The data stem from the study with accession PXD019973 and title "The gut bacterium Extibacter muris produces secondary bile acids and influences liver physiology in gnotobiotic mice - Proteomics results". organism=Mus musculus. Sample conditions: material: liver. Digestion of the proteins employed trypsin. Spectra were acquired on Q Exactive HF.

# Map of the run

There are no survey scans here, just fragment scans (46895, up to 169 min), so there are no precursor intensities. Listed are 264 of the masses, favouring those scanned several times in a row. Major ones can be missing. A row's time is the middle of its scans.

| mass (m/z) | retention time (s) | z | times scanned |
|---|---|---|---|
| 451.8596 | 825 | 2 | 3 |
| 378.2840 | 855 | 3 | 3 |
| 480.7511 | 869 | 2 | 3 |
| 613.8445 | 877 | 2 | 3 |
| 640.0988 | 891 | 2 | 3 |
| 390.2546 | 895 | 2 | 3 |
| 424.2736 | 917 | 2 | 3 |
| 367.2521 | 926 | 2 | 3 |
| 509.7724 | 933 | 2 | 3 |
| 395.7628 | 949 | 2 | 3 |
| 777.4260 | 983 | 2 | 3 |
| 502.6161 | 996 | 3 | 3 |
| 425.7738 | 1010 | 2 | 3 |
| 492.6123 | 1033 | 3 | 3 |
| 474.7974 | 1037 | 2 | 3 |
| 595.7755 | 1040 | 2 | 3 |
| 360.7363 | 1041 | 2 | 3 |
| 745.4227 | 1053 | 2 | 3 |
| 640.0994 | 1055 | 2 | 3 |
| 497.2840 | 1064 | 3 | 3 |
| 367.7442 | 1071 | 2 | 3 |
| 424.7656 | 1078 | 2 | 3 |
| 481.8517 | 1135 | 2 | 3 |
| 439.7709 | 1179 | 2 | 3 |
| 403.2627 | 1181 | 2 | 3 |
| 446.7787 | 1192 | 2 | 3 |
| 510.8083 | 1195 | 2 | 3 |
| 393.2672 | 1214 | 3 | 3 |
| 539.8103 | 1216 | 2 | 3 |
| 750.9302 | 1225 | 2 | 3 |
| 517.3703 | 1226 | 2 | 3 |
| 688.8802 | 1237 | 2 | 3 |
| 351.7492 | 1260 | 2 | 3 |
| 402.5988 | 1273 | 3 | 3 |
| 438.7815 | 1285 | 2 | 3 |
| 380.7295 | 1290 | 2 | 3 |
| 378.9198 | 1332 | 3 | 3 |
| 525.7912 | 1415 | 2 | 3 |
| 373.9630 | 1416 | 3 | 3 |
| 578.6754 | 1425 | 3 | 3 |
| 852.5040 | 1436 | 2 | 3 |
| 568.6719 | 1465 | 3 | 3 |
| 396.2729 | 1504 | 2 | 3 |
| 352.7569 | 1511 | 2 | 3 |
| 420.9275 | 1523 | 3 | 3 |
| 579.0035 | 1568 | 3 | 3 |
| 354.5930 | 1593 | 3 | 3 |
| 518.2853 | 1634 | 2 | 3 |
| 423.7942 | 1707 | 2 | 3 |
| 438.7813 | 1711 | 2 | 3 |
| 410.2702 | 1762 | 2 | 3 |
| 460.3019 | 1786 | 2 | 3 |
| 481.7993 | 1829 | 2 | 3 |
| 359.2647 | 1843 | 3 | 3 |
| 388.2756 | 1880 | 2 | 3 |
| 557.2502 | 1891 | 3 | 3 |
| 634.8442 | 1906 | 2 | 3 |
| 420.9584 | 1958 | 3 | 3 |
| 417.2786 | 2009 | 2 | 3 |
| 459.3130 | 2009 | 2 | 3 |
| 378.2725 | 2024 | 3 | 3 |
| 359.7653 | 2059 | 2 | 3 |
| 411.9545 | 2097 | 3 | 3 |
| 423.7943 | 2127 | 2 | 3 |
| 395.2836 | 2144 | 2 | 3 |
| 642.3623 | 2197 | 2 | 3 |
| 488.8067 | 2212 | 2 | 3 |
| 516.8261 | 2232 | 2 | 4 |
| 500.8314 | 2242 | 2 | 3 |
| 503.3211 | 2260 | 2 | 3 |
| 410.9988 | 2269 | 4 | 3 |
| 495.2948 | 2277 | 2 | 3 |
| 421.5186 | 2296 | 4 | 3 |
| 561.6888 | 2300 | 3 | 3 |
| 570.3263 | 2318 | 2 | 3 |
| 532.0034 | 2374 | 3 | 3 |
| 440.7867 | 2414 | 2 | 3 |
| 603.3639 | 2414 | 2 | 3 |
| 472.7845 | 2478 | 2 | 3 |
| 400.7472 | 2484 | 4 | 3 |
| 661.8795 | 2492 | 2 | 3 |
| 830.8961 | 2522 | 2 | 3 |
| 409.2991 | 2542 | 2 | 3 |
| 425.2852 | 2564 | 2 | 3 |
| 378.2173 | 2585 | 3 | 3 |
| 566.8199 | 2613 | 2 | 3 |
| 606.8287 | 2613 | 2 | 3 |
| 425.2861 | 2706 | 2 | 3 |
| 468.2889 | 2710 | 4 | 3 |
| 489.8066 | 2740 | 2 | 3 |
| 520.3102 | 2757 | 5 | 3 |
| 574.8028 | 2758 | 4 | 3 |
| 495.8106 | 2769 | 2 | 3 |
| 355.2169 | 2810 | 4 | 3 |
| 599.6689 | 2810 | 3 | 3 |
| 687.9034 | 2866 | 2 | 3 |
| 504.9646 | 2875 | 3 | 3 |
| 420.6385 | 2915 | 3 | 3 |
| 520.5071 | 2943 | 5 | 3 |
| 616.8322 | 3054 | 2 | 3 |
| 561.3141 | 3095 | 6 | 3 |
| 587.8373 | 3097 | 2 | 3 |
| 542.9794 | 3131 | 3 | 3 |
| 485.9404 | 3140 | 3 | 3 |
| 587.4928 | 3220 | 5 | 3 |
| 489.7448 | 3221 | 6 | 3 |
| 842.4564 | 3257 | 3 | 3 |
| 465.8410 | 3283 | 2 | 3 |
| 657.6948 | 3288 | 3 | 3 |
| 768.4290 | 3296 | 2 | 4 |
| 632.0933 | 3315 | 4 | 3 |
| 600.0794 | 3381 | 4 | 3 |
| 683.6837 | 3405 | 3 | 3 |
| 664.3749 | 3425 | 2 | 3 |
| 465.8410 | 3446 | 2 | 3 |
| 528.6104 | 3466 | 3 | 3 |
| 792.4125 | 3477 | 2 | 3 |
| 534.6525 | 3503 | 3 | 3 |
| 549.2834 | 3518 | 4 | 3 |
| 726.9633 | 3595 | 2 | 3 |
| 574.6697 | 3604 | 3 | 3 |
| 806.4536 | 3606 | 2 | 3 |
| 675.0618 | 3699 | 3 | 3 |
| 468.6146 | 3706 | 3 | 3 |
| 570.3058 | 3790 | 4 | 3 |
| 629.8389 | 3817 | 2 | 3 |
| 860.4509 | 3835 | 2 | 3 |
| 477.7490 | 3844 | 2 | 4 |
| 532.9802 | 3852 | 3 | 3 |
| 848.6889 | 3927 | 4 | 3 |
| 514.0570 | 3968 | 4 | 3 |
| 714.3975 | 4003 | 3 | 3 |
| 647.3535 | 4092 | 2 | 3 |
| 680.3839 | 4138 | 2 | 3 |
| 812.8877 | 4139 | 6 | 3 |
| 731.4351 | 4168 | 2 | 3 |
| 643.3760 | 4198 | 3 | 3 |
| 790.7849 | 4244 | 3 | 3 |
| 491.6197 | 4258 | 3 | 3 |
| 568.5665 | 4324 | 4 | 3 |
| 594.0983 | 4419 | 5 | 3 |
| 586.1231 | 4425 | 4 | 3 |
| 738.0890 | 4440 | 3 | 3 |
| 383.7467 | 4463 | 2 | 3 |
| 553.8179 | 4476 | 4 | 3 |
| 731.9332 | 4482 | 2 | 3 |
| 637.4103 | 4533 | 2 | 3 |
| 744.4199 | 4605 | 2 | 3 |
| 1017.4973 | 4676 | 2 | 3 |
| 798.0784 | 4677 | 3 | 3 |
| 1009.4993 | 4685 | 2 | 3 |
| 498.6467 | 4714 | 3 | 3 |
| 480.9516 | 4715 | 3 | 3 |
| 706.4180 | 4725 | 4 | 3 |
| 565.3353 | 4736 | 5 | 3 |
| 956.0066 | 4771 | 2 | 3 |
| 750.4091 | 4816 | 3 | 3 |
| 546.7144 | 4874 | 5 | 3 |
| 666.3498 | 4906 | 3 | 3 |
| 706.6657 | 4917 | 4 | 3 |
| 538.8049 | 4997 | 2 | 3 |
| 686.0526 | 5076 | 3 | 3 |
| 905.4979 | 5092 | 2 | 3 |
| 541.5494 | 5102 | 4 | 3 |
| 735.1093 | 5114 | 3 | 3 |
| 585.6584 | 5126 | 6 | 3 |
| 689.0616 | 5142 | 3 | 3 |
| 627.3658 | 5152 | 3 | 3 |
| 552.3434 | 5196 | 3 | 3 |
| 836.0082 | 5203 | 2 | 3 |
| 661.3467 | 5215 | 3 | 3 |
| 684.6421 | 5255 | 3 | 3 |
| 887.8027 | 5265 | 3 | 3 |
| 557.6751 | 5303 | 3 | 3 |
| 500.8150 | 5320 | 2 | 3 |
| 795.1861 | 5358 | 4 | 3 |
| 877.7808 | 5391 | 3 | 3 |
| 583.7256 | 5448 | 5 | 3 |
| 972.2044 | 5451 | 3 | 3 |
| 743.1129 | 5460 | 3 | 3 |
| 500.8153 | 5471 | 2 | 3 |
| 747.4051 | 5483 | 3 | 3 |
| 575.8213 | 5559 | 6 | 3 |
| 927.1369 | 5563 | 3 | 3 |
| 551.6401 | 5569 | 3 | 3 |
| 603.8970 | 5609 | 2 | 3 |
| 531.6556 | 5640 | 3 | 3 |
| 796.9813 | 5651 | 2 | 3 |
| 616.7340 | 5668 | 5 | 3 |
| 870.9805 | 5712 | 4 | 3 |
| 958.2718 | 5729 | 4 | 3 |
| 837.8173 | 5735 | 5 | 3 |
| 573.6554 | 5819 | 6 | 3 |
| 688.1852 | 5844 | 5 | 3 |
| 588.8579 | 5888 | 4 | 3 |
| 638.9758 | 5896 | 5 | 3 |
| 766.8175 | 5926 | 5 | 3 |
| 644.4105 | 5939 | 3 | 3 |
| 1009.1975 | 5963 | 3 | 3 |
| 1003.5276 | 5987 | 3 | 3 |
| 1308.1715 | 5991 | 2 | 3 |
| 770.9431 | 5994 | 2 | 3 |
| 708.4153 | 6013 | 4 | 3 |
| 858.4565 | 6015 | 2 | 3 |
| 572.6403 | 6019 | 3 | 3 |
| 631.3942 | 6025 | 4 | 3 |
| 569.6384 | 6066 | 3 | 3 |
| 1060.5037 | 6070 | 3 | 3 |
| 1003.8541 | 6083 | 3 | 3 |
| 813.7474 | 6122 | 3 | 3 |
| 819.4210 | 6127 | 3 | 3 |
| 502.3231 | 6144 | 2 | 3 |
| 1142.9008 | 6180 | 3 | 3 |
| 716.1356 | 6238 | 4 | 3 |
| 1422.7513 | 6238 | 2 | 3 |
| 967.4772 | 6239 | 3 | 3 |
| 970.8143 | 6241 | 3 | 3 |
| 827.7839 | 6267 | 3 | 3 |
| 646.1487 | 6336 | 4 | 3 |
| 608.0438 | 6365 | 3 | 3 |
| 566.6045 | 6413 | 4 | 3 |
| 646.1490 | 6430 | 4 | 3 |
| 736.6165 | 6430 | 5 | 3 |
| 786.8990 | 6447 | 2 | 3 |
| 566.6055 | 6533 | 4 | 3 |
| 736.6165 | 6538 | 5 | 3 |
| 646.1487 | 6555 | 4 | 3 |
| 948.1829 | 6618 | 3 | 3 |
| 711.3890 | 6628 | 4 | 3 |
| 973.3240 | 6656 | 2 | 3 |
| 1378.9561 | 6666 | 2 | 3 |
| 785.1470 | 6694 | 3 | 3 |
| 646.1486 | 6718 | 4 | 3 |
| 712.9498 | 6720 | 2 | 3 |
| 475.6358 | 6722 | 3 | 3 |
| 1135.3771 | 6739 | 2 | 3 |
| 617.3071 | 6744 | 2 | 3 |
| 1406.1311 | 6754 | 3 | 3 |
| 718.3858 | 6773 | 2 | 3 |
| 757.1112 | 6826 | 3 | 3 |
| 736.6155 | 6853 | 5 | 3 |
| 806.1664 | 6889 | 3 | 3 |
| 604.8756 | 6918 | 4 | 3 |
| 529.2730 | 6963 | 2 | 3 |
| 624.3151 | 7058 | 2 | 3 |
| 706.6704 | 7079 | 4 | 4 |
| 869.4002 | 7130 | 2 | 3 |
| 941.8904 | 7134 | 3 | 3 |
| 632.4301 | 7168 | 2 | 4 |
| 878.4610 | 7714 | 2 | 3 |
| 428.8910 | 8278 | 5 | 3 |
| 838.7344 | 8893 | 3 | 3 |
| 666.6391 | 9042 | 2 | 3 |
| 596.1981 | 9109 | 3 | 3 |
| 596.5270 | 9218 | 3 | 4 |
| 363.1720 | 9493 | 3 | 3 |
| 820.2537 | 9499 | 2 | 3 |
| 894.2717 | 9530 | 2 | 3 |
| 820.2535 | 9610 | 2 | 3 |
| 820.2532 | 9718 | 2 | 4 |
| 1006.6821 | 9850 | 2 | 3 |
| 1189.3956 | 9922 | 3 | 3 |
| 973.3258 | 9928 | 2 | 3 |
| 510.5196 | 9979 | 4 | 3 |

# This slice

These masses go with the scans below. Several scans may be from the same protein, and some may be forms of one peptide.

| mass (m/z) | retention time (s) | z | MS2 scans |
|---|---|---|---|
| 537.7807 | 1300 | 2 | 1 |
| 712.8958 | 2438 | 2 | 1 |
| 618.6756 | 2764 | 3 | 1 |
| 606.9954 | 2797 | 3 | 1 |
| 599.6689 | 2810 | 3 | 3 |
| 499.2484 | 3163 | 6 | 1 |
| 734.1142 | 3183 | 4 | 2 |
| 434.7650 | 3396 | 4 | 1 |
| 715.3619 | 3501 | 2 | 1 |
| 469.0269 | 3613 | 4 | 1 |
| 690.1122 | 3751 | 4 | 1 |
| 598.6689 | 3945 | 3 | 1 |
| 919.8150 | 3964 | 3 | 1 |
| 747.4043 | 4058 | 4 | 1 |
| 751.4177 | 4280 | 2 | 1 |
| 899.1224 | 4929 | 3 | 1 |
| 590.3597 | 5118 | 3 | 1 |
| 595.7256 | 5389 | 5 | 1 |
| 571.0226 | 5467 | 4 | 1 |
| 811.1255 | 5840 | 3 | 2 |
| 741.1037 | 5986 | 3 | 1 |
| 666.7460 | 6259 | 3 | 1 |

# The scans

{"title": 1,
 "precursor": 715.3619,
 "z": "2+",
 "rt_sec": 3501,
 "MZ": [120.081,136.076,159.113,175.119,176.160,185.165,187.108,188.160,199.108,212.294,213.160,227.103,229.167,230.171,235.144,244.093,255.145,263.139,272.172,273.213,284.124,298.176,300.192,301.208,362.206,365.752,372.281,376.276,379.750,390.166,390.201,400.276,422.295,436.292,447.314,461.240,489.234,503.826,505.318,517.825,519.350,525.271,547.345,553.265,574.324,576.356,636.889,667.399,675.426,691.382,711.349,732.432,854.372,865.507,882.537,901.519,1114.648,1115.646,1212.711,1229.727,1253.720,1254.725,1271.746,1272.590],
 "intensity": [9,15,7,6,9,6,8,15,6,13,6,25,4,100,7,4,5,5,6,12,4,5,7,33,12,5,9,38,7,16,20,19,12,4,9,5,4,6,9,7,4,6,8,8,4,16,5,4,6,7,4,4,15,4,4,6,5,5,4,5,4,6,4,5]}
Assignment: [+229.1629]-C[+57.0215]YWDAEK[+229.1629] - 0.99
Identified fragments:
* 376.276 = y1 +K[+229.1629]
* 505.318 = y2 +E
* 576.356 = y3 +A
* 691.382 = y4 +D
* 390.201 = b1 +[+229.1629]-C[+57.0215]
* 553.265 = b2 +Y
* 854.372 = b4 +WD
* 362.206 = a1
* 525.271 = a2
* 711.349 = a3
* 136.076 = Y immonium
* 230.171 = tag ion

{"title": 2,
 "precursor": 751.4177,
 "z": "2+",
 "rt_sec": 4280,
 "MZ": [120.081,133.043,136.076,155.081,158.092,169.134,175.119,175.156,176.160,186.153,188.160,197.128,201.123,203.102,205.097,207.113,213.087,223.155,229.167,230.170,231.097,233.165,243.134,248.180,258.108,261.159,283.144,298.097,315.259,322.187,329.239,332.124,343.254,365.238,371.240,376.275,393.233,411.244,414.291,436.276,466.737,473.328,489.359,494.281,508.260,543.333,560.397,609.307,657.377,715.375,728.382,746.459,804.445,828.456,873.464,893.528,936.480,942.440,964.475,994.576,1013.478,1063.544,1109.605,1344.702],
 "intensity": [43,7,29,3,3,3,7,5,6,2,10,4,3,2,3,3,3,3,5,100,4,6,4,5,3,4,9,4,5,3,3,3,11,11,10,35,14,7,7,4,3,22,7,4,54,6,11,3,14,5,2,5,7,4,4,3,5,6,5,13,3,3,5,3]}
Assignment: [+229.1629]-YN[+0.9840]TFGEALK[+229.1629] - 0.99
Identified fragments:
* 376.275 = y1 +K[+229.1629]
* 489.359 = y2 +L
* 560.397 = y3 +A
* 746.459 = y5 +GE
* 893.528 = y6 +F
* 994.576 = y7 +T
* 1109.605 = y8 +N[+0.9840]
* 393.233 = b1 +[+229.1629]-Y
* 508.260 = b2 +N[+0.9840]
* 609.307 = b3 +T
* 942.440 = b6 +FGE
* 1013.478 = b7 +A
* 365.238 = a1
* 205.097 = int. FG
* 258.108 = int. GEA
* 120.081 = F immonium
* 136.076 = Y immonium
* 230.170 = tag ion

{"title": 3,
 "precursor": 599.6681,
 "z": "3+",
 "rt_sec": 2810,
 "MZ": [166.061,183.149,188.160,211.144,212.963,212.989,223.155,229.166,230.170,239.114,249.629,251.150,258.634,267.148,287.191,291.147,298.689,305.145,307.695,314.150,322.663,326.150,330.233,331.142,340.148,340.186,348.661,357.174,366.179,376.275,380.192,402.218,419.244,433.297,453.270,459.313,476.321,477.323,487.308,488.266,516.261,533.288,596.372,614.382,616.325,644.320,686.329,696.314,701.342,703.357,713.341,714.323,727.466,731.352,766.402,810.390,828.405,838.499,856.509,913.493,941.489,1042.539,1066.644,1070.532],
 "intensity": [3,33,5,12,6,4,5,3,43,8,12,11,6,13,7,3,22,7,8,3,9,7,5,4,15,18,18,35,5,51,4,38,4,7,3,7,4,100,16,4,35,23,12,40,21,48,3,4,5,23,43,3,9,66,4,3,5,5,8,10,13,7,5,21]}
Assignment: [+229.1629]-GDNQSPIELHTK[+229.1629] - 0.99
Identified fragments:
* 376.275 = y1 +K[+229.1629]
* 477.323 = y2 +T
* 614.382 = y3 +H
* 307.695 = y3^2
* 727.466 = y4 +L
* 856.509 = y5 +E
* 1066.644 = y7 +PI
* 287.191 = b1 +[+229.1629]-G
* 402.218 = b2 +D
* 516.261 = b3 +N
* 644.320 = b4 +Q
* 731.352 = b5 +S
* 828.405 = b6 +P
* 941.489 = b7 +I
* 1070.532 = b8 +E
* 459.313 = y2-H2O
* 596.372 = y3-H2O
* 298.689 = y3-H2O^2
* 838.499 = y5-H2O
* 713.341 = b5-H2O
* 714.323 = b5-NH3
* 810.390 = b6-H2O
* 488.266 = a3
* 616.325 = a4
* 703.357 = a5
* 913.493 = a7
* 1042.539 = a8
* 183.149 = int. PI-CO
* 211.144 = int. PI
* 223.155 = int. LH-CO
* 239.114 = int. HT
* 251.150 = int. LH
* 340.186 = int. PIE
* 380.192 = int. ELH
* 453.270 = int. PIEL
* 230.170 = tag ion

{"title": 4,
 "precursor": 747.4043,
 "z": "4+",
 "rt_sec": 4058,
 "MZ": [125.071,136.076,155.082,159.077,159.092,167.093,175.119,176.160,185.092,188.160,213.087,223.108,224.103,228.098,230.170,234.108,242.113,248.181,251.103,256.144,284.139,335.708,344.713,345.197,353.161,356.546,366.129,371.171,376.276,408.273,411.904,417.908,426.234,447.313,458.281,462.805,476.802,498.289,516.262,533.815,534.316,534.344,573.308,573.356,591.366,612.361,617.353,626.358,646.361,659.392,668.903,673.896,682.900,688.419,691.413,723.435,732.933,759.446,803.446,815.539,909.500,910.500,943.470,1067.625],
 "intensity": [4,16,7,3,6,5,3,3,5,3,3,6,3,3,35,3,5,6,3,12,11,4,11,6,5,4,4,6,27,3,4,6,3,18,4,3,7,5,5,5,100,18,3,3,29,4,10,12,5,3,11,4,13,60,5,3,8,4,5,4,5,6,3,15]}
Assignment: [+229.1629]-DIK[+229.1629]HDPSLQPWSASYDPGSAK[+229.1629] - 0.99
Identified fragments:
* 376.276 = y1 +K[+229.1629]
* 447.313 = y2 +A
* 534.344 = y3 +S
* 591.366 = y4 +G
* 688.419 = y5 +P
* 344.713 = y5^2
* 803.446 = y6 +D
* 345.197 = b1 +[+229.1629]-D
* 458.281 = b2 +I
* 815.539 = b3 +K[+229.1629]
* 408.273 = b3^2
* 476.802 = b4^2 +H
* 1067.625 = b5 +D
* 534.316 = b5^2
* 356.546 = b5^3
* 626.358 = b7^2 +PS
* 417.908 = b7^3
* 682.900 = b8^2 +L
* 498.289 = b9^3 +Q
* 573.356 = y4-H2O
* 335.708 = y5-H2O^2
* 617.353 = b7-H2O^2
* 673.896 = b8-H2O^2
* 155.082 = int. PG
* 159.077 = int. SA
* 185.092 = int. PS
* 213.087 = int. DP
* 223.108 = int. SY-CO
* 224.103 = int. PGS-H2O
* 242.113 = int. PGS
* 251.103 = int. SY
* 256.144 = int. PW-CO
* 284.139 = int. PW
* 353.161 = int. PWS-H2O
* 366.129 = int. SYD
* 371.171 = int. PWS
* 426.234 = int. PSLQ
* 723.435 = int. IK[+229.1629]HD
* 136.076 = Y immonium
* 159.092 = W immonium
* 230.170 = tag ion

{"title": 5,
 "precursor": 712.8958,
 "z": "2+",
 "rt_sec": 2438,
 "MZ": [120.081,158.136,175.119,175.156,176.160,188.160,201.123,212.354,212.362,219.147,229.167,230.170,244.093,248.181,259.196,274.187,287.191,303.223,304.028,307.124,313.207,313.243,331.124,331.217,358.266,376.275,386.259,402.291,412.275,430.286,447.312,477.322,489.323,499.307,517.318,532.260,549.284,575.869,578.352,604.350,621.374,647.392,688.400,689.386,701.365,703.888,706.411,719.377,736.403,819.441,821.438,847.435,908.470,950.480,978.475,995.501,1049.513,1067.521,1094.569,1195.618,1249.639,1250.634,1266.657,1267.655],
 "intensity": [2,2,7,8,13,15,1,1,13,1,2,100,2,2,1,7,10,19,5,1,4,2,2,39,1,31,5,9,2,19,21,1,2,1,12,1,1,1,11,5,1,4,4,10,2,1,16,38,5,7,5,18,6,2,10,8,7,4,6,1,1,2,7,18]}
Assignment: [+229.1629]-TVSSDQMAK[+229.1629] - 0.99
Identified fragments:
* 376.275 = y1 +K[+229.1629]
* 447.312 = y2 +A
* 578.352 = y3 +M
* 706.411 = y4 +Q
* 821.438 = y5 +D
* 908.470 = y6 +S
* 995.501 = y7 +S
* 1094.569 = y8 +V
* 331.217 = b1 +[+229.1629]-T
* 430.286 = b2 +V
* 517.318 = b3 +S
* 604.350 = b4 +S
* 719.377 = b5 +D
* 847.435 = b6 +Q
* 978.475 = b7 +M
* 1049.513 = b8 +A
* 358.266 = y1-H2O
* 688.400 = y4-H2O
* 689.386 = y4-NH3
* 412.275 = b2-H2O
* 499.307 = b3-H2O
* 701.365 = b5-H2O
* 303.223 = a1
* 402.291 = a2
* 489.323 = a3
* 819.441 = a6
* 950.480 = a7
* 703.888 = prec-H2O^2
* 244.093 = int. DQ
* 331.124 = int. SDQ
* 230.170 = tag ion

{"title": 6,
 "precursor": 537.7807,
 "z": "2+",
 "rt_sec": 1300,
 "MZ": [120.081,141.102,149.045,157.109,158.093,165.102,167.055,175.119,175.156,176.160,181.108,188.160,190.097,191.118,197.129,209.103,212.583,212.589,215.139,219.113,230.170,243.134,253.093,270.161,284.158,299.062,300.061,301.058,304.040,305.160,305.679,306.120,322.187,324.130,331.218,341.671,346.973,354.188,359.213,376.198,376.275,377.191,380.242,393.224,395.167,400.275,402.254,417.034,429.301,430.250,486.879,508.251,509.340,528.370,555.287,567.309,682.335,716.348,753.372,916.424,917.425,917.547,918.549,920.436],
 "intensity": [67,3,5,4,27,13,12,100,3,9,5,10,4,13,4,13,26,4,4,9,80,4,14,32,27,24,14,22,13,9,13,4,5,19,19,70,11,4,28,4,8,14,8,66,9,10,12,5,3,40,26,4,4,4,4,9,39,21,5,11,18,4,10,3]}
Assignment: [+229.1629]-EAHDAFR - 0.99
Identified fragments:
* 175.119 = y1 +R
* 322.187 = y2 +F
* 393.224 = y3 +A
* 508.251 = y4 +D
* 716.348 = y6 +AH
* 359.213 = b1 +[+229.1629]-E
* 430.250 = b2 +A
* 567.309 = b3 +H
* 682.335 = b4 +D
* 341.671 = b4^2
* 753.372 = b5 +A
* 377.191 = b5^2
* 157.109 = y1-H2O
* 158.093 = y1-NH3
* 305.160 = y2-NH3
* 376.198 = y3-NH3
* 331.218 = a1
* 402.254 = a2
* 181.108 = int. AH-CO
* 191.118 = int. AF-CO
* 209.103 = int. AH
* 219.113 = int. AF
* 253.093 = int. HD
* 324.130 = int. AHD
* 395.167 = int. AHDA
* 120.081 = F immonium
* 230.170 = tag ion

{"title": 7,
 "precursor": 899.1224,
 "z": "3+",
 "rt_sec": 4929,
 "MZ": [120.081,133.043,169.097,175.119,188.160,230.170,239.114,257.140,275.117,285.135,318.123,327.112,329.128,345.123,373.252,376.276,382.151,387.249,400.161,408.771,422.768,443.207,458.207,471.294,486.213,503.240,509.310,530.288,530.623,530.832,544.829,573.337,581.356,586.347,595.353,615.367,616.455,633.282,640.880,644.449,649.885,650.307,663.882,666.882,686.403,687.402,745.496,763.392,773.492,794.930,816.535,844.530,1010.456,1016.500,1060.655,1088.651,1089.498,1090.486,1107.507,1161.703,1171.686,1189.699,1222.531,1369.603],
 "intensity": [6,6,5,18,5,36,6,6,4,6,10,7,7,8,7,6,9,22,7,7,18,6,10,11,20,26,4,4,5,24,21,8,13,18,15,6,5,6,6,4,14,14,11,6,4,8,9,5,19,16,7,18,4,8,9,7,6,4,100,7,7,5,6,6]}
Assignment: [+229.1629]-GK[+229.1629]EAPFTHFDPSC[+57.0215]LFPAC[+57.0215]R - 0.99
Identified fragments:
* 175.119 = y1 +R
* 503.240 = y4 +PAC[+57.0215]
* 650.307 = y5 +F
* 763.392 = y6 +L
* 1010.456 = y8 +SC[+57.0215]
* 1107.507 = y9 +P
* 1222.531 = y10 +D
* 1369.603 = y11 +F
* 644.449 = b2 +[+229.1629]-GK[+229.1629]
* 773.492 = b3 +E
* 387.249 = b3^2
* 844.530 = b4 +A
* 422.768 = b4^2
* 471.294 = b5^2 +P
* 1088.651 = b6 +F
* 544.829 = b6^2
* 1189.699 = b7 +T
* 595.353 = b7^2
* 663.882 = b8^2 +H
* 794.930 = b10^2 +FD
* 318.123 = y2-NH3
* 486.213 = y4-NH3
* 633.282 = y5-NH3
* 1089.498 = y9-H2O
* 1090.486 = y9-NH3
* 1171.686 = b7-H2O
* 586.347 = b7-H2O^2
* 616.455 = a2
* 745.496 = a3
* 816.535 = a4
* 1060.655 = a6
* 1161.703 = a7
* 169.097 = int. AP
* 239.114 = int. TH
* 257.140 = int. HF-CO
* 285.135 = int. HF
* 327.112 = int. PSC[+57.0215]-H2O
* 329.128 = int. PAC[+57.0215]
* 345.123 = int. PSC[+57.0215]
* 400.161 = int. HFD
* 458.207 = int. PSC[+57.0215]L
* 120.081 = F immonium
* 133.043 = C(cam) immonium
* 230.170 = tag ion

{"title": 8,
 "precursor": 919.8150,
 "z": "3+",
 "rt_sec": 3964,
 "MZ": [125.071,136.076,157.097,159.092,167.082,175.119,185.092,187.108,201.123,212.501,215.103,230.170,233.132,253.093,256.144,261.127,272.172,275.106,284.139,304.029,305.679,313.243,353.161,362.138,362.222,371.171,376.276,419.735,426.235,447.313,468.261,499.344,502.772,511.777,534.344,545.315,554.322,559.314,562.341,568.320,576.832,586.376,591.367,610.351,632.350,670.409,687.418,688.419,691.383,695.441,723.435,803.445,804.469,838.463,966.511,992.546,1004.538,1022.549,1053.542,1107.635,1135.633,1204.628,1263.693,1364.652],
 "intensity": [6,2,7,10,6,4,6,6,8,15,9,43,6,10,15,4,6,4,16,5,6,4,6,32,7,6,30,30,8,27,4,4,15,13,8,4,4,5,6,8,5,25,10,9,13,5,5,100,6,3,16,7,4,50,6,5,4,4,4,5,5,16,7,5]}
Relative to scan 4, the neutral mass is about 229.16 Da lighter. The peaks in common include scan 4's y1, y2, y3, y4, y5 and y6. Moved by the same mass, divided by the ion's charge: scan 4's b3 to 586.376, b4^2 to 362.222, b5 to 838.463, b5^2 to 419.735, b7^2 to 511.777.
Assignment: DIK[+229.1629]HDPSLQPWSASYDPGSAK[+229.1629] - 0.99
Identified fragments:
* 376.276 = y1 +K[+229.1629]
* 447.313 = y2 +A
* 534.344 = y3 +S
* 591.367 = y4 +G
* 688.419 = y5 +P
* 803.445 = y6 +D
* 966.511 = y7 +Y
* 1053.542 = y8 +S
* 586.376 = b3 +DIK[+229.1629]
* 723.435 = b4 +H
* 362.222 = b4^2
* 838.463 = b5 +D
* 419.735 = b5^2
* 468.261 = b6^2 +P
* 1022.549 = b7 +S
* 511.777 = b7^2
* 1135.633 = b8 +L
* 568.320 = b8^2
* 1263.693 = b9 +Q
* 632.350 = b9^2
* 670.409 = y5-H2O
* 1004.538 = b7-H2O
* 502.772 = b7-H2O^2
* 559.314 = b8-H2O^2
* 201.123 = a2
* 695.441 = a4
* 1107.635 = a8
* 157.097 = int. PS-CO
* 167.082 = int. PS-H2O
* 185.092 = int. PS
* 253.093 = int. HD
* 256.144 = int. PW-CO
* 284.139 = int. PW
* 353.161 = int. PWS-H2O
* 371.171 = int. PWS
* 426.235 = int. PSLQ
* 610.351 = int. K[+229.1629]HD
* 136.076 = Y immonium
* 159.092 = W immonium
* 230.170 = tag ion

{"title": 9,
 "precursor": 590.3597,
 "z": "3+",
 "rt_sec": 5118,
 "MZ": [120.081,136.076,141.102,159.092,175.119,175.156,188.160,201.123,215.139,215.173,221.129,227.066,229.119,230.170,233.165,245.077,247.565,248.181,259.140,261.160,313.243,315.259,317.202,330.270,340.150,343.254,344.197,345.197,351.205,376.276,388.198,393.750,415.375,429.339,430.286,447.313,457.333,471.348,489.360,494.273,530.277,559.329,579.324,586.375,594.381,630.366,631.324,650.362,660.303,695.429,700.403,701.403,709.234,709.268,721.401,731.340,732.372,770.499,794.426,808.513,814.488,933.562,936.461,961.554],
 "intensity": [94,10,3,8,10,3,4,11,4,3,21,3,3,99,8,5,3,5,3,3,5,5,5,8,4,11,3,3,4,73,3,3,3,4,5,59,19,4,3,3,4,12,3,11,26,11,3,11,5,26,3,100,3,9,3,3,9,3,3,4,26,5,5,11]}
Assignment: K[+229.1629]VEDLFLTFAK[+229.1629] - 0.95
Identified fragments:
* 376.276 = y1 +K[+229.1629]
* 447.313 = y2 +A
* 594.381 = y3 +F
* 695.429 = y4 +T
* 808.513 = y5 +L
* 457.333 = b2 +K[+229.1629]V
* 586.375 = b3 +E
* 701.403 = b4 +D
* 351.205 = b4^2
* 814.488 = b5 +L
* 961.554 = b6 +F
* 430.286 = y2-NH3
* 330.270 = a1
* 429.339 = a2
* 933.562 = a6
* 201.123 = int. VE-CO
* 215.139 = int. LT
* 227.066 = int. ED-H2O
* 229.119 = int. VE
* 233.165 = int. LF-CO
* 245.077 = int. ED
* 261.160 = int. LF
* 120.081 = F immonium
* 230.170 = tag ion

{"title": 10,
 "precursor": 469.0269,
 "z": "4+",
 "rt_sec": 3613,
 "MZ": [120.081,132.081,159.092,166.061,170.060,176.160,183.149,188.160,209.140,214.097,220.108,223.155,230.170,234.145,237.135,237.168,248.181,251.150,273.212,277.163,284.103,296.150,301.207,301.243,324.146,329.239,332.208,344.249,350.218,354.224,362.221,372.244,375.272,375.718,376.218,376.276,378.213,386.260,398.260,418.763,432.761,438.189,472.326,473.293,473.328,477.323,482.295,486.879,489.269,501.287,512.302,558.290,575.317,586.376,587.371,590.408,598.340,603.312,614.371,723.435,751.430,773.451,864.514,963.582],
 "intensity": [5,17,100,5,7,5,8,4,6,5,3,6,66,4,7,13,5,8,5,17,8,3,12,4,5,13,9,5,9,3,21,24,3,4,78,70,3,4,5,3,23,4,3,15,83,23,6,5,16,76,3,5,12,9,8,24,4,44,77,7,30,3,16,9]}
Assignment: [+229.1629]-AAELHLVHWNPK[+229.1629] - 0.99
Identified fragments:
* 376.276 = y1 +K[+229.1629]
* 473.328 = y2 +P
* 237.168 = y2^2
* 587.371 = y3 +N
* 773.451 = y4 +W
* 301.207 = b1 +[+229.1629]-A
* 372.244 = b2 +A
* 501.287 = b3 +E
* 614.371 = b4 +L
* 751.430 = b5 +H
* 376.218 = b5^2
* 864.514 = b6 +L
* 432.761 = b6^2
* 963.582 = b7 +V
* 482.295 = b7^2
* 273.212 = a1
* 344.249 = a2
* 473.293 = a3
* 586.376 = a4
* 723.435 = a5
* 209.140 = int. VH-CO
* 223.155 = int. LH-CO
* 237.135 = int. VH
* 251.150 = int. LH
* 296.150 = int. HW-CO
* 324.146 = int. HW
* 350.218 = int. HLV
* 438.189 = int. HWN
* 159.092 = W immonium
* 230.170 = tag ion

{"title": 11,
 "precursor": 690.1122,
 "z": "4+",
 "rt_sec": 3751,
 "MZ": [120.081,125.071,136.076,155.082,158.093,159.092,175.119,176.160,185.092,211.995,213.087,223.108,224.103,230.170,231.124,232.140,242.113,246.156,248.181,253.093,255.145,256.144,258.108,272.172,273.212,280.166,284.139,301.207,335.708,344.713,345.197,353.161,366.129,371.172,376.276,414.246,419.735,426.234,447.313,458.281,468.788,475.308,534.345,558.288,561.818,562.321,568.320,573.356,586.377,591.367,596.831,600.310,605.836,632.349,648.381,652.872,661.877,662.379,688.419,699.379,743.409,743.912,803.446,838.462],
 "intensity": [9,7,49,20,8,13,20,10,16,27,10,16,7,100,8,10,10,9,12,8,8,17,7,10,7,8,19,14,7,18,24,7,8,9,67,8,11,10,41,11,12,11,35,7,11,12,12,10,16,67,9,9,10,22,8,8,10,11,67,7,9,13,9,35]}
The same neutral mass as scan 8, in a different charge state, but 4 min earlier. The peaks in common include that scan's b8^2, b9^2, y1, y2, y3, y4, y5 and y6.
Assignment: DIK[+229.1629]HDPSLQPWSASYDPGSAK[+229.1629] - 0.99
Identified fragments:
* 376.276 = y1 +K[+229.1629]
* 447.313 = y2 +A
* 534.345 = y3 +S
* 591.367 = y4 +G
* 688.419 = y5 +P
* 344.713 = y5^2
* 803.446 = y6 +D
* 586.377 = b3 +DIK[+229.1629]
* 838.462 = b5 +HD
* 419.735 = b5^2
* 568.320 = b8^2 +PSL
* 632.349 = b9^2 +Q
* 573.356 = y4-H2O
* 335.708 = y5-H2O^2
* 155.082 = int. PG
* 185.092 = int. PS
* 213.087 = int. DP
* 224.103 = int. PGS-H2O
* 242.113 = int. PGS
* 253.093 = int. HD
* 256.144 = int. PW-CO
* 284.139 = int. PW
* 353.161 = int. PWS-H2O
* 366.129 = int. SYD
* 371.172 = int. PWS
* 426.234 = int. PSLQ
* 136.076 = Y immonium
* 159.092 = W immonium
* 230.170 = tag ion

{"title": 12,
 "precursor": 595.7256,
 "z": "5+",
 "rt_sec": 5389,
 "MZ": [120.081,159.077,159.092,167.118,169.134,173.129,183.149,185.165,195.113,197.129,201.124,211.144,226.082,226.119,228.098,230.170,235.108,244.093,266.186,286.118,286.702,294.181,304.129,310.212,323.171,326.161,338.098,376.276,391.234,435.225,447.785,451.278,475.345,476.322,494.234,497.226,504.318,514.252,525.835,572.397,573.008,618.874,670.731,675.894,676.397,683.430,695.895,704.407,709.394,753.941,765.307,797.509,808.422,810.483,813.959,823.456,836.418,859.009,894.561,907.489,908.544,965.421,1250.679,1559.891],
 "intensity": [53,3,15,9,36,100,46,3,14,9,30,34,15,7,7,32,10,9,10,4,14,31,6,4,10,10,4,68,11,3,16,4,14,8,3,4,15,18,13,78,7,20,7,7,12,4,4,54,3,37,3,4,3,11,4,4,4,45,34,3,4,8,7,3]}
Assignment: SLFSSAENEPPVPLVGNWRPPQPVK[+229.1629] - 0.99
Identified fragments:
* 376.276 = y1 +K[+229.1629]
* 475.345 = y2 +V
* 572.397 = y3 +P
* 286.702 = y3^2
* 797.509 = y5 +PQ
* 894.561 = y6 +P
* 447.785 = y6^2
* 525.835 = y7^2 +R
* 618.874 = y8^2 +W
* 675.894 = y9^2 +N
* 704.407 = y10^2 +G
* 753.941 = y11^2 +V
* 810.483 = y12^2 +L
* 859.009 = y13^2 +P
* 573.008 = y13^3
* 908.544 = y14^2 +V
* 670.731 = y16^3 +PP
* 201.124 = b2 +SL
* 435.225 = b4 +FS
* 965.421 = b9
* 683.430 = y4-NH3
* 695.895 = y10-NH3^2
* 173.129 = a2
* 159.077 = int. SA
* 167.118 = int. PP-CO
* 169.134 = int. PV-CO
* 183.149 = int. PL-CO
* 195.113 = int. PP
* 197.129 = int. PV
* 211.144 = int. PL
* 226.082 = int. EN-H2O
* 226.119 = int. PQ
* 235.108 = int. FS
* 244.093 = int. EN
* 294.181 = int. PPV
* 310.212 = int. VPL
* 323.171 = int. PPQ
* 391.234 = int. PPVP
* 504.318 = int. PPVPL
* 514.252 = int. GNWR
* 120.081 = F immonium
* 159.092 = W immonium
* 230.170 = tag ion
* 676.397 = y9^2 M+1

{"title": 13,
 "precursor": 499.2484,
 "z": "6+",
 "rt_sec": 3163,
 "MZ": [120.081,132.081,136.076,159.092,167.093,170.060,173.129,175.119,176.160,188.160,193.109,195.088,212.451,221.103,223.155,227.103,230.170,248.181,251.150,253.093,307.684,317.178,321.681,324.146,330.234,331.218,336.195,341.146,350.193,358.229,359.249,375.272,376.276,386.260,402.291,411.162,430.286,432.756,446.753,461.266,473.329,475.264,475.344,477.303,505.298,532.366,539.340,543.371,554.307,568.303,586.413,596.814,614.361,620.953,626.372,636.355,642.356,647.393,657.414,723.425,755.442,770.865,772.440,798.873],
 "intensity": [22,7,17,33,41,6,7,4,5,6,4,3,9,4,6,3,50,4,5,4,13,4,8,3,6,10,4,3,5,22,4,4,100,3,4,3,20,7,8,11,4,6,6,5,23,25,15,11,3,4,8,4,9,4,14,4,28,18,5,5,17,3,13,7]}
Assignment: [+229.1629]-QFHLH[+57.0215]WGSSDDHGSEHTVDGVK[+229.1629] - 0.85
Identified fragments:
* 376.276 = y1 +K[+229.1629]
* 475.344 = y2 +V
* 532.366 = y3 +G
* 647.393 = y4 +D
* 358.229 = b1 +[+229.1629]-Q
* 505.298 = b2 +F
* 642.356 = b3 +H
* 321.681 = b3^2
* 755.442 = b4 +L
* 475.264 = b5^2 +H[+57.0215]
* 317.178 = b5^3
* 568.303 = b6^2 +W
* 596.814 = b7^2 +G
* 798.873 = b11^2
* 359.249 = y1-NH3
* 330.234 = a1
* 477.303 = a2
* 614.361 = a3
* 167.093 = int. HG-CO
* 195.088 = int. HG
* 223.155 = int. HL-CO
* 251.150 = int. HL
* 253.093 = int. DH
* 411.162 = int. HGSE
* 120.081 = F immonium
* 159.092 = W immonium
* 230.170 = tag ion

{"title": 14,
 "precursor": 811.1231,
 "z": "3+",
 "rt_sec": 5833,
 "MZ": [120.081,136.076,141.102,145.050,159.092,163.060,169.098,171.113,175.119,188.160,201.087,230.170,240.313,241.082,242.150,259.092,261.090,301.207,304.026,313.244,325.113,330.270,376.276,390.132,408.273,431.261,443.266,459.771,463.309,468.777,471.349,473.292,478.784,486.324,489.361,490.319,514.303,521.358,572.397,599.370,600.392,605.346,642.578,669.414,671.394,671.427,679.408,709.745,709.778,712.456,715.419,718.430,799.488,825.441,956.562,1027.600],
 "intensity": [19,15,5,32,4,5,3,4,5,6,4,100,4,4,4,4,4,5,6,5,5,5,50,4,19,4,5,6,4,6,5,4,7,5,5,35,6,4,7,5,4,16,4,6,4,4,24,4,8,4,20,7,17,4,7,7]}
Assignment: [+229.1629]-KIEDLGAAMEEALILDNK[+229.1629] - 0.50; K[+229.1629]IEDLGAAMEEALILDNK[+229.1629] - 0.50
Identified fragments (best match):
* 376.276 = y1 +K[+229.1629]
* 490.319 = y2 +N
* 605.346 = y3 +D
* 718.430 = y4 +L
* 471.349 = b2 +[+229.1629]-KI
* 600.392 = b3 +E
* 715.419 = b4 +D
* 443.266 = b6^2 +LG
* 956.562 = b7 +A
* 478.784 = b7^2
* 1027.600 = b8 +A
* 514.303 = b8^2
* 473.292 = y2-NH3
* 330.270 = a1
* 572.397 = a3
* 242.150 = int. LGA
* 390.132 = int. MEE
* 230.170 = tag ion

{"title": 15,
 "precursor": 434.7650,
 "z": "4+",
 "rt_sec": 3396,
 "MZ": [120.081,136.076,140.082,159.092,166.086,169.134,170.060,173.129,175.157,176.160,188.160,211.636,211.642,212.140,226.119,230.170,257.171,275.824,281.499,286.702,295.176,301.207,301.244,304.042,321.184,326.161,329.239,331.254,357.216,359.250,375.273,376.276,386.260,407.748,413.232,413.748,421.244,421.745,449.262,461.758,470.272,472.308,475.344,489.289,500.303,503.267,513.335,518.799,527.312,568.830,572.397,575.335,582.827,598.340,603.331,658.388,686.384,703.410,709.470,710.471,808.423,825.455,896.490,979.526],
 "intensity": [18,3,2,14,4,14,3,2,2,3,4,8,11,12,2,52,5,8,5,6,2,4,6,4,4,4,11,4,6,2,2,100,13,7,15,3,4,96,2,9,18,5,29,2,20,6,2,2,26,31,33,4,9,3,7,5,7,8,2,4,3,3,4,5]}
Against scan 12, this peptide measures about 1238.56 Da lighter. Shared peaks include scan 12's y1, y2, y3 and y3^2.
Assignment: [+229.1629]-VGNWRPPQPVK[+229.1629] - 0.99
Identified fragments:
* 376.276 = y1 +K[+229.1629]
* 475.344 = y2 +V
* 572.397 = y3 +P
* 286.702 = y3^2
* 329.239 = b1 +[+229.1629]-V
* 386.260 = b2 +G
* 500.303 = b3 +N
* 686.384 = b4 +W
* 421.745 = b5^2 +R
* 470.272 = b6^2 +P
* 518.799 = b7^2 +P
* 582.827 = b8^2 +Q
* 359.250 = y1-NH3
* 825.455 = b5-NH3
* 413.232 = b5-NH3^2
* 461.758 = b6-NH3^2
* 301.244 = a1
* 472.308 = a3
* 658.388 = a4
* 226.119 = int. PQ
* 159.092 = W immonium
* 230.170 = tag ion

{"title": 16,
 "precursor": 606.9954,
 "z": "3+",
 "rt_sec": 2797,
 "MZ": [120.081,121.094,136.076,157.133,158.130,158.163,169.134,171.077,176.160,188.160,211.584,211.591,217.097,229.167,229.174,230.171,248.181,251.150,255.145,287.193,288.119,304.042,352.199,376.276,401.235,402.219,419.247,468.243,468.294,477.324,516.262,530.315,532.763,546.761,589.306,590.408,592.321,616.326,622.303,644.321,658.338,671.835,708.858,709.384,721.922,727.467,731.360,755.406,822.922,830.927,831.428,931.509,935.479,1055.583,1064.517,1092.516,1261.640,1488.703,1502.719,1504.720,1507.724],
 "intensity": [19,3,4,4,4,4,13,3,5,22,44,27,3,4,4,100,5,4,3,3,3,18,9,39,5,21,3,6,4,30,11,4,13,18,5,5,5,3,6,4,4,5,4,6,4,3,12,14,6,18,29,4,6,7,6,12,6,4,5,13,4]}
Against scan 3, this peptide measures about 21.98 Da heavier. Recurring here: scan 3's b1, b2, b3, b4, b5, y1, y2 and y4. Moved by the same mass: scan 3's b8 to 1092.516.
Assignment: [+229.1629]-GDNQSPIELHTK[+229.1629], carrying a sodium ion in place of a proton (+21.982 Da) at an undetermined site - 0.85
Identified fragments:
* 376.276 = y1 +K[+229.1629]
* 477.324 = y2 +T
* 727.467 = y4 +LH
* 709.384 = y10^2
* 287.193 = b1 +[+229.1629]-G
* 402.219 = b2 +D
* 516.262 = b3 +N
* 644.321 = b4 +Q
* 731.360 = b5 +S
* 1092.516 = b8 +PIE[+21.9819]
* 671.835 = b10^2 +LH
* 616.326 = a4
* 1064.517 = a8
* 352.199 = int. LHT
* 230.171 = tag ion

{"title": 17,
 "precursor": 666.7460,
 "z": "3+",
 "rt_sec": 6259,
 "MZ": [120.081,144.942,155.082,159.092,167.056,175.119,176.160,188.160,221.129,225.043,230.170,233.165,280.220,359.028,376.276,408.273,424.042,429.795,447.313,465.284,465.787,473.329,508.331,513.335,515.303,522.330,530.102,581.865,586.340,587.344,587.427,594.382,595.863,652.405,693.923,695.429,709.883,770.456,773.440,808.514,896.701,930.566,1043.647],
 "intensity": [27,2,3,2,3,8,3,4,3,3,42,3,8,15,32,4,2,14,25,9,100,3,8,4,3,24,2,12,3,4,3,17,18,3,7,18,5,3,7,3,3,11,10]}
Relative to scan 9, the neutral mass is about 229.16 Da heavier. The peaks in common include that scan's y1, y2, y3, y4 and y5. Shifted by that mass, divided by the ion's charge: scan 9's b4 to 930.566, b4^2 to 465.787, b5 to 1043.647.
Assignment: [+229.1629]-K[+229.1629]VEDLFLTFAK[+229.1629] - 0.99
Identified fragments:
* 376.276 = y1 +K[+229.1629]
* 447.313 = y2 +A
* 594.382 = y3 +F
* 695.429 = y4 +T
* 808.514 = y5 +L
* 587.427 = b1 +[+229.1629]-K[+229.1629]
* 408.273 = b3^2 +VE
* 930.566 = b4 +D
* 465.787 = b4^2
* 1043.647 = b5 +L
* 522.330 = b5^2
* 595.863 = b6^2 +F
* 652.405 = b7^2 +L
* 587.344 = b6-NH3^2
* 693.923 = b8-H2O^2
* 120.081 = F immonium
* 230.170 = tag ion

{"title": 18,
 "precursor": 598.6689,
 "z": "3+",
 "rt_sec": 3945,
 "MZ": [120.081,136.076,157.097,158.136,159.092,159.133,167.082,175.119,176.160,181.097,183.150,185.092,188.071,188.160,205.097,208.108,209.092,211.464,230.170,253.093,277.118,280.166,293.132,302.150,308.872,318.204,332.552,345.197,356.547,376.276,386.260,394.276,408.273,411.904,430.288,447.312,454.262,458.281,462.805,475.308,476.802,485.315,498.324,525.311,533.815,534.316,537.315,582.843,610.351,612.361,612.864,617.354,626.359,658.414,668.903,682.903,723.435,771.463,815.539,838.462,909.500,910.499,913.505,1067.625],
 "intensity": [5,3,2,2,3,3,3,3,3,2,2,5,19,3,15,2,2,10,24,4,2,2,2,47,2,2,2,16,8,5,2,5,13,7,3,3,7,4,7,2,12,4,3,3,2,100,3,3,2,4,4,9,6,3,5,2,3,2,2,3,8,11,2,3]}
Against scan 4, the neutral mass is about 1192.60 Da lighter. Recurring here: scan 4's b2, b3, b3^2, b4^2, b5, b5^2, b7^2 and b8^2.
Assignment: [+229.1629]-DIK[+229.1629]HDPSLQPW - 0.99
Identified fragments:
* 205.097 = y1 +W
* 302.150 = y2 +P
* 345.197 = b1 +[+229.1629]-D
* 458.281 = b2 +I
* 815.539 = b3 +K[+229.1629]
* 408.273 = b3^2
* 476.802 = b4^2 +H
* 1067.625 = b5 +D
* 534.316 = b5^2
* 582.843 = b6^2 +P
* 626.359 = b7^2 +S
* 682.903 = b8^2 +L
* 525.311 = b5-H2O^2
* 617.354 = b7-H2O^2
* 430.288 = a2
* 157.097 = int. PS-CO
* 167.082 = int. PS-H2O
* 185.092 = int. PS
* 253.093 = int. HD
* 610.351 = int. K[+229.1629]HD
* 723.435 = int. IK[+229.1629]HD
* 159.092 = W immonium
* 230.170 = tag ion

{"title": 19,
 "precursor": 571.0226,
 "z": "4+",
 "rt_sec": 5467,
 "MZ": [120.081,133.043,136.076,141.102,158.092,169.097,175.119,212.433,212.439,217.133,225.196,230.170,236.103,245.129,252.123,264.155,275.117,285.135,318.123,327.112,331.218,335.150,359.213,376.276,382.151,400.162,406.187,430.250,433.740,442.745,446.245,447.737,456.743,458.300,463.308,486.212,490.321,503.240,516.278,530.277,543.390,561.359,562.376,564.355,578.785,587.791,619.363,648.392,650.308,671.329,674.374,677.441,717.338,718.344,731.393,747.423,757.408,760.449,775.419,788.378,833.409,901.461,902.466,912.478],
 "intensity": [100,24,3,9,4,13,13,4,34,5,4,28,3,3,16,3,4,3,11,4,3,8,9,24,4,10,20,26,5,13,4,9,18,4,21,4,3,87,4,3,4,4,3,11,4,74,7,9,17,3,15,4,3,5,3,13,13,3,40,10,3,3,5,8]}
Against scan 7, the neutral mass is about 414.28 Da lighter. Recurring here: that scan's y1, y4 and y5. Moved by the same mass, divided by the ion's charge: scan 7's b3 to 359.213 (b1 here), b4 to 430.250 (b2 here), b6 to 674.374 (b4 here), b7 to 775.419 (b5 here), b8^2 to 456.743 (b6^2 here).
Assignment: [+229.1629]-EAPFTHFDPSC[+57.0215]LFPAC[+57.0215]R - 0.99
Identified fragments:
* 175.119 = y1 +R
* 335.150 = y2 +C[+57.0215]
* 406.187 = y3 +A
* 503.240 = y4 +P
* 252.123 = y4^2
* 650.308 = y5 +F
* 359.213 = b1 +[+229.1629]-E
* 430.250 = b2 +A
* 674.374 = b4 +PF
* 775.419 = b5 +T
* 912.478 = b6 +H
* 456.743 = b6^2
* 530.277 = b7^2 +F
* 587.791 = b8^2 +D
* 158.092 = y1-NH3
* 318.123 = y2-NH3
* 486.212 = y4-NH3
* 757.408 = b5-H2O
* 447.737 = b6-H2O^2
* 578.785 = b8-H2O^2
* 331.218 = a1
* 747.423 = a5
* 141.102 = int. AP-CO
* 169.097 = int. AP
* 217.133 = int. PF-CO
* 245.129 = int. PF
* 285.135 = int. HF
* 400.162 = int. HFD
* 120.081 = F immonium
* 133.043 = C(cam) immonium
* 230.170 = tag ion

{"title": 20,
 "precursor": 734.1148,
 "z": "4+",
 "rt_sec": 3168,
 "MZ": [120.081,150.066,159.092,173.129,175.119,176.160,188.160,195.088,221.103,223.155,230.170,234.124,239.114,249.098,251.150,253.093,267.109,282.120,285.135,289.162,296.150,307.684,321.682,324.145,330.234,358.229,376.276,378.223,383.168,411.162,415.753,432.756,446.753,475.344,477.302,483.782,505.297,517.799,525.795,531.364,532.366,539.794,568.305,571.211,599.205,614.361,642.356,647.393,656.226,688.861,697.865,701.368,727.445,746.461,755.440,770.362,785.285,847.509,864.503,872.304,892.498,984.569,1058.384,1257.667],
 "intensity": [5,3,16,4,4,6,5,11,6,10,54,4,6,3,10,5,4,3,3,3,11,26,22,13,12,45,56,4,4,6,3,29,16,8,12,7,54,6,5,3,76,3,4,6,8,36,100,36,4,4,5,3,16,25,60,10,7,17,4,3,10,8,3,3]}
Against scan 13, the neutral mass is about 57.02 Da lighter. The peaks in common include scan 13's b2, b3, b3^2, b4, y1, y2, y3 and y4. Shifted by that mass, divided by the ion's charge: scan 13's b5^2 to 446.753, b6^2 to 539.794, b7^2 to 568.305, b11^2 to 770.362.
Assignment: [+229.1629]-QFHLHWGSSDDHGSEHTVDGVK[+229.1629] - 0.99
Identified fragments:
* 376.276 = y1 +K[+229.1629]
* 475.344 = y2 +V
* 532.366 = y3 +G
* 647.393 = y4 +D
* 746.461 = y5 +V
* 847.509 = y6 +T
* 984.569 = y7 +H
* 1257.667 = y10 +GSE
* 697.865 = y11^2 +H
* 358.229 = b1 +[+229.1629]-Q
* 505.297 = b2 +F
* 642.356 = b3 +H
* 321.682 = b3^2
* 755.440 = b4 +L
* 378.223 = b4^2
* 892.498 = b5 +H
* 446.753 = b5^2
* 539.794 = b6^2 +W
* 568.305 = b7^2 +G
* 770.362 = b11^2
* 483.782 = y7-H2O^2
* 688.861 = y11-H2O^2
* 330.234 = a1
* 477.302 = a2
* 614.361 = a3
* 727.445 = a4
* 864.503 = a5
* 195.088 = int. HG
* 221.103 = int. HT-H2O
* 223.155 = int. HL-CO
* 239.114 = int. HT
* 249.098 = int. EH-H2O
* 251.150 = int. HL
* 253.093 = int. DH
* 267.109 = int. EH
* 282.120 = int. HGS
* 285.135 = int. FH
* 296.150 = int. HW-CO
* 324.145 = int. HW
* 411.162 = int. HGSE
* 120.081 = F immonium
* 159.092 = W immonium
* 230.170 = tag ion

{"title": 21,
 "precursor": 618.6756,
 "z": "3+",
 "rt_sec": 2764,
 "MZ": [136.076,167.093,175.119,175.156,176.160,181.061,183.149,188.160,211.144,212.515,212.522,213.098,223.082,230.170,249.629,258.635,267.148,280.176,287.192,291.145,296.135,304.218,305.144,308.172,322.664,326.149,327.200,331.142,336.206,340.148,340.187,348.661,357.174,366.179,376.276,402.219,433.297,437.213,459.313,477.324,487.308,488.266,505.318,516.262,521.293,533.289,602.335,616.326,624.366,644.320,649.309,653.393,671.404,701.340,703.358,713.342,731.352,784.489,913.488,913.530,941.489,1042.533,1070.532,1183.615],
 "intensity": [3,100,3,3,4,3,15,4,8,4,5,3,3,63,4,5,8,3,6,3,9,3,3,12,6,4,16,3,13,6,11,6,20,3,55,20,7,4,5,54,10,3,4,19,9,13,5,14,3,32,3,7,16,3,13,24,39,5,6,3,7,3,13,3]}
Relative to scan 3, this peptide measures about 57.02 Da heavier. Recurring here: that scan's b2, b3, b4, b5, b7, b8, y1 and y2. Shifted by that mass, divided by the ion's charge: that scan's y3 to 671.404, y3^2 to 336.206, y4 to 784.489, y5 to 913.530.
Assignment: [+229.1629]-GDNQSPIELH[+57.0215]TK[+229.1629] - 0.90
Identified fragments:
* 376.276 = y1 +K[+229.1629]
* 477.324 = y2 +T
* 671.404 = y3 +H[+57.0215]
* 336.206 = y3^2
* 784.489 = y4 +L
* 913.530 = y5 +E
* 287.192 = b1 +[+229.1629]-G
* 402.219 = b2 +D
* 516.262 = b3 +N
* 644.320 = b4 +Q
* 731.352 = b5 +S
* 941.489 = b7 +PI
* 1070.532 = b8 +E
* 1183.615 = b9 +L
* 459.313 = y2-H2O
* 653.393 = y3-H2O
* 327.200 = y3-H2O^2
* 713.342 = b5-H2O
* 488.266 = a3
* 616.326 = a4
* 703.358 = a5
* 913.488 = a7
* 1042.533 = a8
* 183.149 = int. PI-CO
* 211.144 = int. PI
* 280.176 = int. LH[+57.0215]-CO
* 296.135 = int. H[+57.0215]T
* 308.172 = int. LH[+57.0215]
* 340.187 = int. PIE
* 437.213 = int. ELH[+57.0215]
* 230.170 = tag ion

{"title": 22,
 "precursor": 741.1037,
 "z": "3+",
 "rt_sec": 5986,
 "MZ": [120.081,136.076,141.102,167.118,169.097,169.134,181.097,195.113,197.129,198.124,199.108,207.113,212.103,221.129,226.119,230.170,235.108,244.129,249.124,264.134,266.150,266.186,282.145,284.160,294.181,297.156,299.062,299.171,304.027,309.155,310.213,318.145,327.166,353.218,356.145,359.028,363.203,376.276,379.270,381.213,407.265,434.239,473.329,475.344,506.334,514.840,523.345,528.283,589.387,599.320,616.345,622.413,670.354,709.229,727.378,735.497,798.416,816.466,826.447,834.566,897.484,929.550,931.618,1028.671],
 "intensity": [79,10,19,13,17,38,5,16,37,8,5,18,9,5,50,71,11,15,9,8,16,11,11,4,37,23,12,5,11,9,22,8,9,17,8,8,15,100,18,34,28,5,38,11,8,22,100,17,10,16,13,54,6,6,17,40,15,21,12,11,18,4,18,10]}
Assignment: APPSVFAQVPQAPPVLVFK[+229.1629] - 0.99
Identified fragments:
* 376.276 = y1 +K[+229.1629]
* 523.345 = y2 +F
* 622.413 = y3 +V
* 735.497 = y4 +L
* 834.566 = y5 +V
* 931.618 = y6 +P
* 1028.671 = y7 +P
* 514.840 = y7^2
* 169.097 = b2 +AP
* 266.150 = b3 +P
* 599.320 = b6 +SVF
* 670.354 = b7 +A
* 798.416 = b8 +Q
* 897.484 = b9 +V
* 434.239 = b5-H2O
* 141.102 = a2
* 167.118 = int. PP-CO
* 169.134 = int. VP-CO
* 195.113 = int. PP
* 197.129 = int. VP
* 198.124 = int. PQ-CO
* 226.119 = int. PQ
* 264.134 = int. PPS-H2O
* 282.145 = int. PPS
* 284.160 = int. PSV
* 294.181 = int. PPV
* 297.156 = int. PQA
* 299.171 = int. AQV
* 310.213 = int. PVL
* 381.213 = int. PPSV
* 407.265 = int. PPVL
* 506.334 = int. PPVLV
* 528.283 = int. PPSVF
* 120.081 = F immonium
* 230.170 = tag ion

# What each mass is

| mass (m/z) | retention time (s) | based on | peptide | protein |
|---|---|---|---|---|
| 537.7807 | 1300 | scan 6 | [+229.1629]-EAHDAFR | Sptan1 |
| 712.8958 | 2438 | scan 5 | [+229.1629]-TVSSDQMAK[+229.1629] | Ca3 |
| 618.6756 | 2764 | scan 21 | [+229.1629]-GDNQSPIELH[+57.0215]TK[+229.1629] | Ca3 |
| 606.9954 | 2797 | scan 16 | [+229.1629]-GDNQSPIELHTK[+229.1629] plus a sodium ion in place of a proton (+21.982 Da), site not determined | Ca3 |
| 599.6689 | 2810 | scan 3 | [+229.1629]-GDNQSPIELHTK[+229.1629] | Ca3 |
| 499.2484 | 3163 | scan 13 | [+229.1629]-QFHLH[+57.0215]WGSSDDHGSEHTVDGVK[+229.1629] | Ca3 |
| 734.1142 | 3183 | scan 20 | [+229.1629]-QFHLHWGSSDDHGSEHTVDGVK[+229.1629] | Ca3 |
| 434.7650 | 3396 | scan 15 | [+229.1629]-VGNWRPPQPVK[+229.1629] | Ca3 |
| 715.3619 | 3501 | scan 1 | [+229.1629]-C[+57.0215]YWDAEK[+229.1629] | Got1 |
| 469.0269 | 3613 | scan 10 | [+229.1629]-AAELHLVHWNPK[+229.1629] | Ca3 |
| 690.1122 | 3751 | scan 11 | DIK[+229.1629]HDPSLQPWSASYDPGSAK[+229.1629] | Ca3 |
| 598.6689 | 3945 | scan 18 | [+229.1629]-DIK[+229.1629]HDPSLQPW | Ca3 |
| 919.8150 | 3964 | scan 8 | DIK[+229.1629]HDPSLQPWSASYDPGSAK[+229.1629] | Ca3 |
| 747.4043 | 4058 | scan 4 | [+229.1629]-DIK[+229.1629]HDPSLQPWSASYDPGSAK[+229.1629] | Ca3 |
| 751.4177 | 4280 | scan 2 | [+229.1629]-YN[+0.9840]TFGEALK[+229.1629] | Ca3 |
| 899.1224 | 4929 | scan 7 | [+229.1629]-GK[+229.1629]EAPFTHFDPSC[+57.0215]LFPAC[+57.0215]R | Ca3 |
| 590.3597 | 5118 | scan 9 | K[+229.1629]VEDLFLTFAK[+229.1629] | Sptan1 |
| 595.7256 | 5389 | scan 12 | SLFSSAENEPPVPLVGNWRPPQPVK[+229.1629] | Ca3 |
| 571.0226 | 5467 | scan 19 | [+229.1629]-EAPFTHFDPSC[+57.0215]LFPAC[+57.0215]R | Ca3 |
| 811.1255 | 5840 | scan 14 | [+229.1629]-KIEDLGAAMEEALILDNK[+229.1629] (site uncertain) | Sptan1 |
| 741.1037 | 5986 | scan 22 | APPSVFAQVPQAPPVLVFK[+229.1629] | Got1 |
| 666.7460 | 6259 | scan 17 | [+229.1629]-K[+229.1629]VEDLFLTFAK[+229.1629] | Sptan1 |

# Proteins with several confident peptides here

- Scans 1 and 22: 2 peptides of Aspartate aminotransferase, cytoplasmic (Got1, P05201). These scans cover residues 2-20 and 160-166 of its 413 residues.
- Scans 2, 3, 4, 5, 7, 8, 10, 11, 12, 13, 15, 16, 18, 19, 20 and 21: 11 peptides of Carbonic anhydrase 3 (Ca3, P16015). These scans cover residues 25-57, 92-113, 115-135, 170-188, 216-224 and 227-251 of its 260 residues.
- Scans 6, 9, 14 and 17: 3 peptides of Spectrin alpha chain, non-erythrocytic 1 (Sptan1, P16546). These scans cover residues 2088-2098, 2131-2137 and 2264-2281 of its 2472 residues.